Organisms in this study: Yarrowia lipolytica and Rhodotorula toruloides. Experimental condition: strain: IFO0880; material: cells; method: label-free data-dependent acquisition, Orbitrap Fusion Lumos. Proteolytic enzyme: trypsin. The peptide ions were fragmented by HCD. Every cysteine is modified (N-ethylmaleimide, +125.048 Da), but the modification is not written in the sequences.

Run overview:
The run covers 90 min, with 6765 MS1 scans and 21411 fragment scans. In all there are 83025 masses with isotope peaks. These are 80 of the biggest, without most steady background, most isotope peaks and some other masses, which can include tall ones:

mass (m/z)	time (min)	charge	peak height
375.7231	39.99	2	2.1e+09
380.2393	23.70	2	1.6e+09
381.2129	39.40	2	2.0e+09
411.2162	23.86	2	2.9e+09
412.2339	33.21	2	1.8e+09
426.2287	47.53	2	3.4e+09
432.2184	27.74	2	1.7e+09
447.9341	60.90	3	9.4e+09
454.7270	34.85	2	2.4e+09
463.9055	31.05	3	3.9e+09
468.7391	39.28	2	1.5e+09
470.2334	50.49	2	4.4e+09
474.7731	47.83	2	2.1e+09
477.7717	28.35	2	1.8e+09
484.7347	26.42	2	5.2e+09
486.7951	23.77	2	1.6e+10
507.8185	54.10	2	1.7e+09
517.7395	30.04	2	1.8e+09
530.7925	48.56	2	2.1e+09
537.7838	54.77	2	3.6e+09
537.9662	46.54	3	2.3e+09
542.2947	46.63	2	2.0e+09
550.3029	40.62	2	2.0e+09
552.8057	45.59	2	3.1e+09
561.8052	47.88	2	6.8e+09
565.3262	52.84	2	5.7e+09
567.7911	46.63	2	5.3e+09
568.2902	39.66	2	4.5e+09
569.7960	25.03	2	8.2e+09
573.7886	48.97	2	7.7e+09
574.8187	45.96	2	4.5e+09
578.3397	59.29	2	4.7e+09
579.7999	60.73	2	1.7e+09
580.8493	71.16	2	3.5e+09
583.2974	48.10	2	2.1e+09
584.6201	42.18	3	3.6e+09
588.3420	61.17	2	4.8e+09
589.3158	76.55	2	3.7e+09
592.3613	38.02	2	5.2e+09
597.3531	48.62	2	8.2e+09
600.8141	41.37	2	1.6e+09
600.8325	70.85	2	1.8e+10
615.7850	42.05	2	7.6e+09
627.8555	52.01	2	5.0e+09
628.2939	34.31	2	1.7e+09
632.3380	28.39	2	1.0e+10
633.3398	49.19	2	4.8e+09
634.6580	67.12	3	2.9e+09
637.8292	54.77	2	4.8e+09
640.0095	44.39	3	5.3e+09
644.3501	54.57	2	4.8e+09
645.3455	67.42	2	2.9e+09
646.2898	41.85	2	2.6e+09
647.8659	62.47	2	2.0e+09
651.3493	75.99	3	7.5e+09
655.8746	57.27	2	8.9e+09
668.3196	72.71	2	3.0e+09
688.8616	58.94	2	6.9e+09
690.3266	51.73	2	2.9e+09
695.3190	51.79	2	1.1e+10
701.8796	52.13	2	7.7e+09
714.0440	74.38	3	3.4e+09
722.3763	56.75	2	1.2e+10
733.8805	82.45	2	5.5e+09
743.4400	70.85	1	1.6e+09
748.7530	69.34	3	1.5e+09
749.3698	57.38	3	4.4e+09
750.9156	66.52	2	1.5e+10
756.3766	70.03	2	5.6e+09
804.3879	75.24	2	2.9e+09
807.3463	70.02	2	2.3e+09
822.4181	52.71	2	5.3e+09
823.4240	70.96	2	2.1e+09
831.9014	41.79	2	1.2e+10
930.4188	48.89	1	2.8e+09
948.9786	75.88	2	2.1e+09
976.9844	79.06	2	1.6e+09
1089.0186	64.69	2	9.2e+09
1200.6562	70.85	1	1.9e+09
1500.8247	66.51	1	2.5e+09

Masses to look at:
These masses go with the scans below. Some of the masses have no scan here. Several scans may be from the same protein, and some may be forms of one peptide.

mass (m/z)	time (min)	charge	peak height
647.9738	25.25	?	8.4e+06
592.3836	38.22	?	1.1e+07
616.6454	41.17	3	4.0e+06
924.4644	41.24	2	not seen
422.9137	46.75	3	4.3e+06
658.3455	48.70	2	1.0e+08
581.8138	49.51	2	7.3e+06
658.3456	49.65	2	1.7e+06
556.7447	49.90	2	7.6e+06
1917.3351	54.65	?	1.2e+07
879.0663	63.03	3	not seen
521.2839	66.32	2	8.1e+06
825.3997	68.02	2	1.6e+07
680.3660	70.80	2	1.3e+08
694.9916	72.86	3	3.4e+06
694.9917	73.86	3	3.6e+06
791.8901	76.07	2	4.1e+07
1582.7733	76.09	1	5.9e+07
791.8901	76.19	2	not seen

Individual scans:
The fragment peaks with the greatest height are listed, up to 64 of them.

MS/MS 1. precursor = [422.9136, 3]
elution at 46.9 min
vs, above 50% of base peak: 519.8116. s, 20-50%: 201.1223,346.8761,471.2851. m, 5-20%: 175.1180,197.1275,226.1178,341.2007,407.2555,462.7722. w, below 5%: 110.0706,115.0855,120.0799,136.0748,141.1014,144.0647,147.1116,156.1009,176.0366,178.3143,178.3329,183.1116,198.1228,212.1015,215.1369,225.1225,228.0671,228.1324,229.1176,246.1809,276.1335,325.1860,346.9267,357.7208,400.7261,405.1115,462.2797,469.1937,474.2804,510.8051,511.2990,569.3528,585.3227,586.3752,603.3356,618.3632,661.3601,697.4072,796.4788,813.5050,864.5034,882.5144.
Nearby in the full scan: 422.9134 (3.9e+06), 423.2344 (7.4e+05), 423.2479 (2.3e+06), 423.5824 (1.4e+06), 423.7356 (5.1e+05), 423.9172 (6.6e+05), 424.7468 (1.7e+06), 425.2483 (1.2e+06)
Call: DIPQVQAALRR
P(correct): 0.99
What each peak is:
ion	m/z
y9^2	519.8116
y9^3	346.8761
a2	201.1223
y8^2	471.2851
y7^2	407.2555
int. PQ	226.1178
y1	175.1180
y8-NH3^2	462.7722
y9-NH3^2	511.2990
b2	229.1176
y6^2	357.7208
y7-NH3	796.4788
int. PQ-CO	198.1228
y6-NH3	697.4072
y5-NH3	569.3528
y7	813.5050
y5	586.3752
int. PQV	325.1860
int. QV	228.1324

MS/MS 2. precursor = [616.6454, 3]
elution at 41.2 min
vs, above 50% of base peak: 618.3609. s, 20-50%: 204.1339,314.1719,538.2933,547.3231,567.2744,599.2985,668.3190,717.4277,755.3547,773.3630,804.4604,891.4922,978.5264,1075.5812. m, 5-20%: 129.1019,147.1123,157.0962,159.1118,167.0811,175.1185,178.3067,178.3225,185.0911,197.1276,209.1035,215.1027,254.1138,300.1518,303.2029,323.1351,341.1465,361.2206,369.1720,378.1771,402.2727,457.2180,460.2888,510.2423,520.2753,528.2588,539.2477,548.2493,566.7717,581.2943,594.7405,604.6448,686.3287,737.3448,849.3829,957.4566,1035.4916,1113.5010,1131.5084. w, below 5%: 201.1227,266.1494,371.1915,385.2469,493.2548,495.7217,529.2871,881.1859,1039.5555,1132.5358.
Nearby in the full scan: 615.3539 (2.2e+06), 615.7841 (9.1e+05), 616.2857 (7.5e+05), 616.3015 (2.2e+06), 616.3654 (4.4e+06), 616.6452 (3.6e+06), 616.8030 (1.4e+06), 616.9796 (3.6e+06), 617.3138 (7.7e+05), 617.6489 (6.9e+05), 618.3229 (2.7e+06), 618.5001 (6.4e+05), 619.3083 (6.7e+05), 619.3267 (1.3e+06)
Call: HAFTAASSPSSSVASVSVR
P(correct): 0.99
What each peak is:
ion	m/z
y6	618.3609
y5	547.3231
b8-H2O	755.3547
b8	773.3630
y8	804.4604
y11^2	538.2933
y7	717.4277
y9	891.4922
y11	1075.5812
b7-H2O	668.3190
y10	978.5264
b6	599.2985
b12-H2O	1113.5010
y3	361.2206
b5	528.2588
b2	209.1035
b7	686.3287
b8-H2O^2	378.1771
y1	175.1185
y4	460.2888
int. SP-H2O	167.0811
int. SP-CO	157.0962
int. SP	185.0911
b4	457.2180
b12	1131.5084
b5-H2O	510.2423
b10	957.4566
b6^2	300.1518
y11-H2O^2	529.2871

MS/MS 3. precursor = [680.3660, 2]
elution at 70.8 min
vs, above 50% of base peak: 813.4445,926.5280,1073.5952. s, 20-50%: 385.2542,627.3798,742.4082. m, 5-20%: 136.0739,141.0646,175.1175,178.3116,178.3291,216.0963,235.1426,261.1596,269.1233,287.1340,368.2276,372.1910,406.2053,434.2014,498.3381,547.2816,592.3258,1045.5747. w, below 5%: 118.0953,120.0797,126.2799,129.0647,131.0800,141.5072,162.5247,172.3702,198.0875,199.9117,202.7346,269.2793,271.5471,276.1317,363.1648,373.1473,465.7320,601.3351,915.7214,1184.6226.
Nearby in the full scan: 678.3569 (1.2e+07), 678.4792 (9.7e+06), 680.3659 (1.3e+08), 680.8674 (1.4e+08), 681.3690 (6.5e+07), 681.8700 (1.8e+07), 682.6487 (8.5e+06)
Call: ASQFLADELPIR
P(correct): 0.99
What each peak is:
ion	m/z
y7	813.4445
y8	926.5280
y9	1073.5952
y6	742.4082
y3	385.2542
y5	627.3798
y4	498.3381
b3	287.1340
y10-H2O^2	592.3258
b4	434.2014
b3-H2O	269.1233
y3-NH3	368.2276
a4	406.2053
int. SQ	216.0963
b5	547.2816
y1	175.1175
int. FL	261.1596
b2-H2O	141.0646
y10-NH3	1184.6226
a2	131.0800
int. SQF	363.1648
int. QF	276.1317
y10^2	601.3351
int. SQ-H2O	198.0875
imm F	120.0797

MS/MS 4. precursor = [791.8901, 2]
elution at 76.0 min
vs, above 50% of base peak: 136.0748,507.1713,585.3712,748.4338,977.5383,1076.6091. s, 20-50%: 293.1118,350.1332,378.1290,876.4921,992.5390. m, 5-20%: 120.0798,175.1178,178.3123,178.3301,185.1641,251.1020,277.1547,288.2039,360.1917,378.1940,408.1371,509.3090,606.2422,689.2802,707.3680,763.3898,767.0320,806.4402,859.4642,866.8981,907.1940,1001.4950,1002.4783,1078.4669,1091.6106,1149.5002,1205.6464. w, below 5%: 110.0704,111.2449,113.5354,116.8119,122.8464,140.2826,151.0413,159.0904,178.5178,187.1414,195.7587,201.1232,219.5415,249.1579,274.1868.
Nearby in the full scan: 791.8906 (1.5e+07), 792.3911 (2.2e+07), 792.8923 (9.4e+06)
Call: (ac)-GDYEVTQYPSLLR
P(correct): 0.99
What each peak is:
ion	m/z
y8	977.5383
b4	507.1713
y5	585.3712
imm Y	136.0748
y6	748.4338
y9	1076.6091
b3	378.1290
y7	876.4921
a3	350.1332
int. YE	293.1118
y10	1205.6464
b5	606.2422
y1	175.1178
int. DYE	408.1371
b6-H2O	689.2802
y2	288.2039
y7-NH3	859.4642
int. VT	201.1232

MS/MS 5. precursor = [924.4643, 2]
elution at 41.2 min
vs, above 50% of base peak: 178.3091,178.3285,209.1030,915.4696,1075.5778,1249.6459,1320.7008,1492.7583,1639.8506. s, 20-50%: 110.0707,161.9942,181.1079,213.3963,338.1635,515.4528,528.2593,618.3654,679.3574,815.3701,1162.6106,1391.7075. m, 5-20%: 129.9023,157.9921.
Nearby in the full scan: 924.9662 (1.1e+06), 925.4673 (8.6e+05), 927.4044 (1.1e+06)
The same neutral mass as scan 2, at another charge and at about the same time. Shared peaks include scan 2's b2, b5, y6 and y11.
Call: HAFTAASSPSSSVASVSVR
P(correct): 0.90
What each peak is:
ion	m/z
y11	1075.5778
precursor-H2O^2	915.4696
b2	209.1030
y13	1249.6459
y14	1320.7008
y17	1639.8506
y16	1492.7583
y12	1162.6106
y15	1391.7075
b5	528.2593
y6	618.3654
a2	181.1079
imm H	110.0707
b3-H2O	338.1635

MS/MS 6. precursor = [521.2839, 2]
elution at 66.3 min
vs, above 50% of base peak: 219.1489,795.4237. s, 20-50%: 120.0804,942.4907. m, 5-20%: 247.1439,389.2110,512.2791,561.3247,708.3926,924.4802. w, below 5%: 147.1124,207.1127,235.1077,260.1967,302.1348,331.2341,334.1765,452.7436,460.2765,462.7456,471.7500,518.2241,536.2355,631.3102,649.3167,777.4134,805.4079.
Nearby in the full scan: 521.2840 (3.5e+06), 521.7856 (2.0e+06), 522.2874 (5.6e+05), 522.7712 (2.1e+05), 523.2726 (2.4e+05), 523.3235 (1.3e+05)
Call: VFSFTEALK
P(correct): 0.99
What each peak is:
ion	m/z
y7	795.4237
a2	219.1489
y8	942.4907
imm F	120.0804
b2	247.1439
y6	708.3926
precursor-H2O^2	512.2791
y5	561.3247
y8-H2O	924.4802
y7-H2O^2	389.2110
y8-H2O^2	462.7456
y7-H2O	777.4134
y8^2	471.7500
y3	331.2341
b3	334.1765
int. FS	235.1077
y4	460.2765
y1	147.1124
y2	260.1967
int. FS-CO	207.1127
int. TEA	302.1348

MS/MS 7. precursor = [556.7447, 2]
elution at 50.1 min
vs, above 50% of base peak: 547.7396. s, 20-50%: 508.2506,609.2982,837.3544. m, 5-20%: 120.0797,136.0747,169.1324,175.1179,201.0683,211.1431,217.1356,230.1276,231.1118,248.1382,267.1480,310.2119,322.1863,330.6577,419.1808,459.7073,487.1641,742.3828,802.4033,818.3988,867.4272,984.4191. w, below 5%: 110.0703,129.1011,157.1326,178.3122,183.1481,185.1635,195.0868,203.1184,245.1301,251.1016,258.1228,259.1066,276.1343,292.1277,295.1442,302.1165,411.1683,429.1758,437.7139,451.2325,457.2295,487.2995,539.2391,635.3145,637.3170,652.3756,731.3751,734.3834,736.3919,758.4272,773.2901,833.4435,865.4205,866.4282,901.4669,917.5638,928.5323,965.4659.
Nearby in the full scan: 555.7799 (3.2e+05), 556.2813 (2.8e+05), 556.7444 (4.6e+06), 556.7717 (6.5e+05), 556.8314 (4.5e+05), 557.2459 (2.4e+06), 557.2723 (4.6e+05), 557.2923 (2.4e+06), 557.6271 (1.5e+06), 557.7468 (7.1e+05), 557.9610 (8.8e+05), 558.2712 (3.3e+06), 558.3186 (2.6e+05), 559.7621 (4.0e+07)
Call: QFCTGEFR
P(correct): 0.99
What each peak is:
ion	m/z
precursor-H2O^2	547.7396
y6	837.3544
y4	508.2506
y5	609.2982
y2	322.1863
imm F	120.0797
b3-NH3	487.1641
y6^2	419.1808
a2	248.1382
y7	984.4191
y1	175.1179
b2-H2O	258.1228
b6-H2O	773.2901
y3	451.2325
b2	276.1343
b2-NH3	259.1066

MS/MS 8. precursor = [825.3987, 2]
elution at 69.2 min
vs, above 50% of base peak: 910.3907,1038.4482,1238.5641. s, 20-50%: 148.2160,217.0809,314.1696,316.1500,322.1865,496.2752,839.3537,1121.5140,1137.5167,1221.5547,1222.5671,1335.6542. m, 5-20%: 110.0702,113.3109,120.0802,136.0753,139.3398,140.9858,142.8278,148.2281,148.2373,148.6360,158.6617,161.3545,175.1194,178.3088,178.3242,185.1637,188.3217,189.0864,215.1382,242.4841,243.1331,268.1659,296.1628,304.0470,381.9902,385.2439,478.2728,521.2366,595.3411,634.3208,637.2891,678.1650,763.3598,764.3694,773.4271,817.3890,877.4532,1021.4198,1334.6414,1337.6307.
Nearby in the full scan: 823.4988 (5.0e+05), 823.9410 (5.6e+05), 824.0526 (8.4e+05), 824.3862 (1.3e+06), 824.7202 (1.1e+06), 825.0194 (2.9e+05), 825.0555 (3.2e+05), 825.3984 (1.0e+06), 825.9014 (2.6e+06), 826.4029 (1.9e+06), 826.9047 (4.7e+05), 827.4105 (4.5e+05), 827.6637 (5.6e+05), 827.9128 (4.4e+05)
Call: SEVLTDELELDQMK
P(correct): 0.90
What each peak is:
ion	m/z
b2	217.0809
y10	1221.5547
b3	316.1500
a2	189.0864
y4	521.2366
y11	1334.6414
y5	634.3208
y6	763.3598

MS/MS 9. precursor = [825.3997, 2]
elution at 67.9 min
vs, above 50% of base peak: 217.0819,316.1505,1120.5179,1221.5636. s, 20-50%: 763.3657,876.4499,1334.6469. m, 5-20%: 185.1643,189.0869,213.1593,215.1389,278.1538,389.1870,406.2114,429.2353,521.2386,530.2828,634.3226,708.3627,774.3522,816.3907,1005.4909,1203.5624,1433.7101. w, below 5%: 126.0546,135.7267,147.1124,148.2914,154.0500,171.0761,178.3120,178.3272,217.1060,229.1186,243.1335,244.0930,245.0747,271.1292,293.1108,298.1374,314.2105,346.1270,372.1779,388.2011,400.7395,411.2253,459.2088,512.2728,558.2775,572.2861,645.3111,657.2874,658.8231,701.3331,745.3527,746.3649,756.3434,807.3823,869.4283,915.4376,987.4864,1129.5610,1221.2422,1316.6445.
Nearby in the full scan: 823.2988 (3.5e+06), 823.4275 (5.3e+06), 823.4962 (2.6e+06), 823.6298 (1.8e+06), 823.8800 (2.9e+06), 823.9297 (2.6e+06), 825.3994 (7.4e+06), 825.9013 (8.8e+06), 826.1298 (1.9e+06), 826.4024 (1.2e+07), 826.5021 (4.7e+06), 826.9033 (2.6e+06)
The same precursor as scan 8. Shared peaks include that scan's b2, b3, y4, y5, y6, y10 and y11.
Call: SEVLTDELELDQMK
P(correct): 0.99
What each peak is:
ion	m/z
y10	1221.5636
b2	217.0819
b3	316.1505
y9	1120.5179
y11	1334.6469
y7	876.4499
y6	763.3657
y5	634.3226
a2	189.0869
y4	521.2386
y8	1005.4909
y12	1433.7101
b4	429.2353
y3	406.2114
int. VL-CO	185.1643
y12-H2O^2	708.3627
precursor-H2O^2	816.3907
y3-NH3	389.1870
int. LT	215.1389
b5	530.2828
y10-H2O	1203.5624
y2	278.1538
int. VL	213.1593
b7	774.3522
y11-H2O	1316.6445
int. LTDE	459.2088
y11-H2O^2	658.8231
y1	147.1124
b4-H2O	411.2253
int. TDE	346.1270
y3-H2O	388.2011
b5-H2O	512.2728
b7-H2O	756.3434
b3-H2O	298.1374
int. EL	243.1335
y8-H2O	987.4864
b8-H2O	869.4283
b6	645.3111
int. EV	229.1186
y6-H2O	745.3527
int. DE	245.0747
int. DQ	244.0930
b10	1129.5610
int. ELE	372.1779

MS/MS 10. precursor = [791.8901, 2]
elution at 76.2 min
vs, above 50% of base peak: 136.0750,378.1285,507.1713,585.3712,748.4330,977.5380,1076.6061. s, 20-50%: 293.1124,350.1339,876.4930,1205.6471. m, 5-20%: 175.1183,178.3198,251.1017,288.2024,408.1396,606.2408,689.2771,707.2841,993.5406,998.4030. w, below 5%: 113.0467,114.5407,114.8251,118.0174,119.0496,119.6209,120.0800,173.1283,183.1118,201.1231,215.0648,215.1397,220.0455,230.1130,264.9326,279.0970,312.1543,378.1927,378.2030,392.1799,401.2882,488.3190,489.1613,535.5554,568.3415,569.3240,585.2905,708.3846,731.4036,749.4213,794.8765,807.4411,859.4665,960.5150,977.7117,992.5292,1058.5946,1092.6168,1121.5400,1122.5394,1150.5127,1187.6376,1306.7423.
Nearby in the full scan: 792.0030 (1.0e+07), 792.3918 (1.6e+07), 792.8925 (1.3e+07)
Same precursor as scan 4 and at about the same time. Recurring here: that scan's y1, y2, y5, y6, y7, y8, y9 and y10.
Call: (ac)-GDYEVTQYPSLLR
P(correct): 0.99
What each peak is:
ion	m/z
y8	977.5380
imm Y	136.0750
y5	585.3712
b4	507.1713
y6	748.4330
b3	378.1285
y9	1076.6061
y7	876.4930
a3	350.1339
int. YE	293.1124
y10	1205.6471
b5	606.2408
b6-H2O	689.2771
y1	175.1183
int. DYE	408.1396
b6	707.2841
int. DY-CO	251.1017
b8	998.4030
y2	288.2024
y7-NH3	859.4665
y4	488.3190
int. VT	201.1231
y8-NH3	960.5150
int. TQ	230.1130
b2	215.0648
b4-H2O	489.1613
int. DY	279.0970
y10-H2O	1187.6376
y9-H2O	1058.5946
y3	401.2882
y5-NH3	568.3415
y6-NH3	731.4036
int. VT-H2O	183.1118
int. VT-CO	173.1283
int. YEV	392.1799

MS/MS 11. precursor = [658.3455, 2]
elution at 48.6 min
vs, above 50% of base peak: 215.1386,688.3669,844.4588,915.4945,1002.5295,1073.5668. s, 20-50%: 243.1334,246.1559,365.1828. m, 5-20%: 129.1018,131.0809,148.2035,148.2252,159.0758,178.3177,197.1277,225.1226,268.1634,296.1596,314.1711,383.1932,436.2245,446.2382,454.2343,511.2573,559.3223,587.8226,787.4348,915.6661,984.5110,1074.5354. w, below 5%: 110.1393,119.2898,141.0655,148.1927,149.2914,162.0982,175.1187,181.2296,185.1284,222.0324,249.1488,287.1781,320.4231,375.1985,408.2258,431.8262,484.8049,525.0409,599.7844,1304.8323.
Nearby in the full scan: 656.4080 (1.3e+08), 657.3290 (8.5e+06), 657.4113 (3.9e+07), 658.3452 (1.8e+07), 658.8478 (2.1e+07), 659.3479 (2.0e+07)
Call: EIASAGVELAEAR
P(correct): 0.99
What each peak is:
ion	m/z
y8	844.4588
y11	1073.5668
a2	215.1386
y10	1002.5295
y6	688.3669
y9	915.4945
b2	243.1334
y2	246.1559
y7	787.4348
y5	559.3223
b4-H2O	383.1932
y4	446.2382
b6-H2O	511.2573
b3-H2O	296.1596
b3	314.1711
b2-H2O	225.1226
int. AS-CO	131.0809
int. AS	159.0758
b5-H2O	454.2343
y10-H2O	984.5110
int. AS-H2O	141.0655
y3	375.1985
int. IA	185.1284
y1	175.1187

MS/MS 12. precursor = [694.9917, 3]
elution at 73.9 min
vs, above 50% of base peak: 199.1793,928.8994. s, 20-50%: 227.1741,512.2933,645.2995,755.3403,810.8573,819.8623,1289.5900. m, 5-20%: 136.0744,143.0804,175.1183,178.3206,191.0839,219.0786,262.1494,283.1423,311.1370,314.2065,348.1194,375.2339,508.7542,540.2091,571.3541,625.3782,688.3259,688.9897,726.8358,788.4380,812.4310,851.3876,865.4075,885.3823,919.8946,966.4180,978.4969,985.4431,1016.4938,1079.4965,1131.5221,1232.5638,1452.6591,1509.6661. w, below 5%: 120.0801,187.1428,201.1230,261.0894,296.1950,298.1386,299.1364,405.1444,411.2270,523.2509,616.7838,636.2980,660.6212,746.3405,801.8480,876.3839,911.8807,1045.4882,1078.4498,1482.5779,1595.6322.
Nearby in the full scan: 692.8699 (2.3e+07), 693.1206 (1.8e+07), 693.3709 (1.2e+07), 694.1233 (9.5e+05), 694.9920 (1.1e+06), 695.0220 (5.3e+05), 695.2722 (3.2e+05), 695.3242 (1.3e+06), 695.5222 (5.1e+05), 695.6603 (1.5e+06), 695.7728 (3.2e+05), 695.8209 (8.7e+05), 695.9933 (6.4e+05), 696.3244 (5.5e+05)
Call: LISMEGYGTDCYIHLSR
P(correct): 0.99
What each peak is:
ion	m/z
y15^2	928.8994
a2	199.1793
y12^2	755.3403
y10	1289.5900
y13^2	819.8623
y4	512.2933
b2	227.1741
y10^2	645.2995
y13-H2O^2	810.8573
y14^2	885.3823
y8	1131.5221
y15-H2O^2	919.8946
y7	1016.4938
y11^2	726.8358
y2	262.1494
int. SM-CO	191.0839
y9	1232.5638
imm Y	136.0744
int. SM	219.0786
y3	375.2339
y12	1509.6661
y5	625.3782
b3	314.2065
y16^2	985.4431
y6	788.4380
y7^2	508.7542
y1	175.1183
precursor-H2O^3	688.9897
y11	1452.6591
b8	851.3876
int. SME	348.1194
b3-H2O	296.1950
int. SMEG	405.1444
y10-H2O^2	636.2980
y14-H2O^2	876.3839
int. ME	261.0894
y9^2	616.7838
int. IS	201.1230
y12-H2O^2	746.3405

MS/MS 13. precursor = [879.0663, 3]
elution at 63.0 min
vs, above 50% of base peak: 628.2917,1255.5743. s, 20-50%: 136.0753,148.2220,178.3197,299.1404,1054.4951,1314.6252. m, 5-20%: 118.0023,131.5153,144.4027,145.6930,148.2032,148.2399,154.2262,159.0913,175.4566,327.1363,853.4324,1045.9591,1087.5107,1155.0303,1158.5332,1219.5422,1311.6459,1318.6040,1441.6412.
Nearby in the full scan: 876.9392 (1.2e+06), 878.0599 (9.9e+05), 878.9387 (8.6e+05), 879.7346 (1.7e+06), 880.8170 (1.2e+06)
Call: YYSNPDQNIVWPPEVHDYNER
P(correct): 0.90
What each peak is:
ion	m/z
y10^2	628.2917
y10	1255.5743
y17^2	1054.4951
imm Y	136.0753
a2	299.1404
y9	1158.5332
imm W	159.0913
y11	1441.6412
y19^2	1155.0303
b2	327.1363

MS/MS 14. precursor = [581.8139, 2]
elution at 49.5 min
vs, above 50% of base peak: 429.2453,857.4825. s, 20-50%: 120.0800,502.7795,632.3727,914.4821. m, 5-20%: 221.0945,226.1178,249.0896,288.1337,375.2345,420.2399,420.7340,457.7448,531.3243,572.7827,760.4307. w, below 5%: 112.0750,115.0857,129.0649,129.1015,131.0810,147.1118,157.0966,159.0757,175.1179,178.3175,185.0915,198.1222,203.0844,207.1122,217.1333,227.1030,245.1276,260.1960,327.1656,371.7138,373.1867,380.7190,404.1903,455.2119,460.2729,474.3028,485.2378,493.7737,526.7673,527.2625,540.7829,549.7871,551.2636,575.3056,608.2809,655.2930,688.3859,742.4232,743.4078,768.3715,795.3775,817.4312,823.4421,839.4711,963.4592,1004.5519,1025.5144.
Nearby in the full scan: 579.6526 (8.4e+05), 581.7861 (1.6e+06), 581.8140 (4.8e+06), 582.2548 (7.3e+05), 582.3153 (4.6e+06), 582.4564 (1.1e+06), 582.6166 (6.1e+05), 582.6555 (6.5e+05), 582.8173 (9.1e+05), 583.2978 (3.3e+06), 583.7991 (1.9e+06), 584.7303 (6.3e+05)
Call: ASFPQTGVSLR
P(correct): 0.99
What each peak is:
ion	m/z
y8^2	429.2453
y8	857.4825
imm F	120.0800
y9^2	502.7795
y6	632.3727
b3-H2O	288.1337
y7	760.4307
int. PQ	226.1178
y8-H2O^2	420.2399
y5	531.3243
y8-NH3^2	420.7340
y3	375.2345
y9	1004.5519
int. PQT	327.1656
int. GV	157.0966
y1	175.1179
y7-H2O^2	371.7138
b2	159.0757
y7-NH3	743.4078
int. PQ-CO	198.1222
y9-H2O^2	493.7737
int. GV-CO	129.1015
int. FP-CO	217.1333
y7-H2O	742.4232
y8-H2O	839.4711
y7^2	380.7190
y4	474.3028
int. FP	245.1276
a2	131.0810
int. FPQ	373.1867

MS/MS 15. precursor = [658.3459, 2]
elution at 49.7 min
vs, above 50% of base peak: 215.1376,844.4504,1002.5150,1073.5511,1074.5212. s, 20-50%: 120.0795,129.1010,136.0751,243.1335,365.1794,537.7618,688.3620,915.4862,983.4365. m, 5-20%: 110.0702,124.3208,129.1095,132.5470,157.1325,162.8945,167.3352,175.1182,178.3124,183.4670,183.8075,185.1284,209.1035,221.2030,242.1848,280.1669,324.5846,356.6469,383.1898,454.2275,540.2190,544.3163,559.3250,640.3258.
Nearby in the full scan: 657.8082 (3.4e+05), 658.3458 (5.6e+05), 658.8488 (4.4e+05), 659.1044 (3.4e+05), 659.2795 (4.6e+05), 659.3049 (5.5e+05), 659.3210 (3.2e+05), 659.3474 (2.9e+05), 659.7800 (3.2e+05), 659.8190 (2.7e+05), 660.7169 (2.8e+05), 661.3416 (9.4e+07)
The same precursor as scan 11. Recurring here: that scan's b2, y1, y5, y6, y8, y9, y10 and y11.
Call: EIASAGVELAEAR
P(correct): 0.99
What each peak is:
ion	m/z
y8	844.4504
y11	1073.5511
a2	215.1376
y10	1002.5150
y9	915.4862
y6	688.3620
b2	243.1335
y1	175.1182
y5	559.3250
b5-H2O	454.2275
b4-H2O	383.1898
int. IA	185.1284
int. IA-CO	157.1325

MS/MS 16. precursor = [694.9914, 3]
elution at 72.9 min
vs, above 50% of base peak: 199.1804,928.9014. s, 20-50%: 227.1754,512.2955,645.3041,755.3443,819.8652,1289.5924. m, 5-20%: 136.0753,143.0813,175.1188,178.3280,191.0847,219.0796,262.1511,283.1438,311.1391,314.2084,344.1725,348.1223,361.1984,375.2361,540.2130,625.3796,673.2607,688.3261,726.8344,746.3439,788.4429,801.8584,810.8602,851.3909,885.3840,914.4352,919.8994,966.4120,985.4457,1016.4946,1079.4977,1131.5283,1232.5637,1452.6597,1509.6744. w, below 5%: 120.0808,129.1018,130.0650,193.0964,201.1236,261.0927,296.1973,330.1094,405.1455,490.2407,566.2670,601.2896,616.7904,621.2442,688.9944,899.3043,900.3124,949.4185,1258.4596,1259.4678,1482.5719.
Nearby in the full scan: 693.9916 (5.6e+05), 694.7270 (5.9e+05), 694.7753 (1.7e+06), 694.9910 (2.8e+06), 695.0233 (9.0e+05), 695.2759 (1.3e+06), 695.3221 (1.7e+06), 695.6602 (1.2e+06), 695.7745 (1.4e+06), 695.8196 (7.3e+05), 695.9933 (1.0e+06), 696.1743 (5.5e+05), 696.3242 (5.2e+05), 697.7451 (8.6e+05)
Same precursor as scan 12. Shared peaks include that scan's y11, y11^2, y12, y12^2, y13^2, y14^2, y15^2 and y16^2.
Call: LISMEGYGTDCYIHLSR
P(correct): 0.99
What each peak is:
ion	m/z
y15^2	928.9014
a2	199.1804
y12^2	755.3443
y10	1289.5924
y13^2	819.8652
y4	512.2955
b2	227.1754
y10^2	645.3041
y13-H2O^2	810.8602
y8	1131.5283
y14^2	885.3840
imm Y	136.0753
y11^2	726.8344
y7	1016.4946
y2	262.1511
y12	1509.6744
int. SM-CO	191.0847
y3	375.2361
b3	314.2084
y15-H2O^2	919.8994
y9	1232.5637
int. SM	219.0796
y1	175.1188
y5	625.3796
y16^2	985.4457
y11	1452.6597
y6	788.4429
y12-H2O^2	746.3439
int. SME	348.1223
b8	851.3909
int. SMEG	405.1455
int. IS	201.1236
b3-H2O	296.1973
precursor-H2O^3	688.9944
int. SME-H2O	330.1094
y9^2	616.7904
int. ME	261.0927
y8^2	566.2670

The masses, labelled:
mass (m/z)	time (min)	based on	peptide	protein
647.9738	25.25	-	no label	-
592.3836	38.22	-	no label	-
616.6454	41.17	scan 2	HAFTAASSPSSSVASVSVR	BY PROTMAP: gi|342320239|gb|EGU12181.1| putative Leucine repeat containing protein [Rhodotorula glutinis ATCC 204091] (A0A0K3CLQ7)
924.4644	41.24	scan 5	HAFTAASSPSSSVASVSVR	BY PROTMAP: gi|342320239|gb|EGU12181.1| putative Leucine repeat containing protein [Rhodotorula glutinis ATCC 204091] (A0A0K3CLQ7)
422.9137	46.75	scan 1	DIPQVQAALRR	V-type proton ATPase subunit a (A0A2T0A6V0)
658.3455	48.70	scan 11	EIASAGVELAEAR	Structural maintenance of chromosomes protein (A0A0K3CJY7)
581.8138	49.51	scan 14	ASFPQTGVSLR	Protein-serine/threonine kinase (A0A2T0A387)
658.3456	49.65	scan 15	EIASAGVELAEAR	Structural maintenance of chromosomes protein (A0A0K3CJY7)
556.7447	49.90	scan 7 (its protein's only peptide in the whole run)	QFCTGEFR	Peptidyl-prolyl cis-trans isomerase (A0A061AW48) (rests on one peptide)
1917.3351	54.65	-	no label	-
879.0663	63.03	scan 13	YYSNPDQNIVWPPEVHDYNER	Protein-serine/threonine kinase (A0A2T0A387)
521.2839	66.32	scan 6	VFSFTEALK	Protein-serine/threonine kinase (A0A2T0A387)
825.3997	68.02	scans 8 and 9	SEVLTDELELDQMK	Structural maintenance of chromosomes protein (A0A0K3CJY7)
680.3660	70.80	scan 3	ASQFLADELPIR	Protein-serine/threonine kinase (A0A2T0A387)
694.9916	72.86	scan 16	LISMEGYGTDCYIHLSR	Protein-serine/threonine kinase (A0A2T0A387)
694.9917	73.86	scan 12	LISMEGYGTDCYIHLSR	Protein-serine/threonine kinase (A0A2T0A387)
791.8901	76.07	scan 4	(ac)-GDYEVTQYPSLLR	V-type proton ATPase subunit a (A0A2T0A6V0)
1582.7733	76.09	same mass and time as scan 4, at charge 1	(ac)-GDYEVTQYPSLLR	V-type proton ATPase subunit a (A0A2T0A6V0)
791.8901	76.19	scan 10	(ac)-GDYEVTQYPSLLR	V-type proton ATPase subunit a (A0A2T0A6V0)

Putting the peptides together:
- Scans 1, 4 and 10: 2 peptides of V-type proton ATPase subunit a (AAT19DRAFT_15309, A0A2T0A6V0). These scans cover residues 2-14 and 373-383 of its 868 residues.
- Scans 3, 6, 12, 13, 14 and 16: 5 peptides of Protein-serine/threonine kinase (AAT19DRAFT_16402, A0A2T0A387). These scans cover residues 2-10, 17-27, 44-55, 150-170 and 404-420 of its 446 residues.
- Scans 8, 9, 11 and 15: 2 peptides of Structural maintenance of chromosomes protein (FGENESH: predicted gene_9.460, A0A0K3CJY7). These scans cover residues 812-825 and 827-839 of its 1205 residues.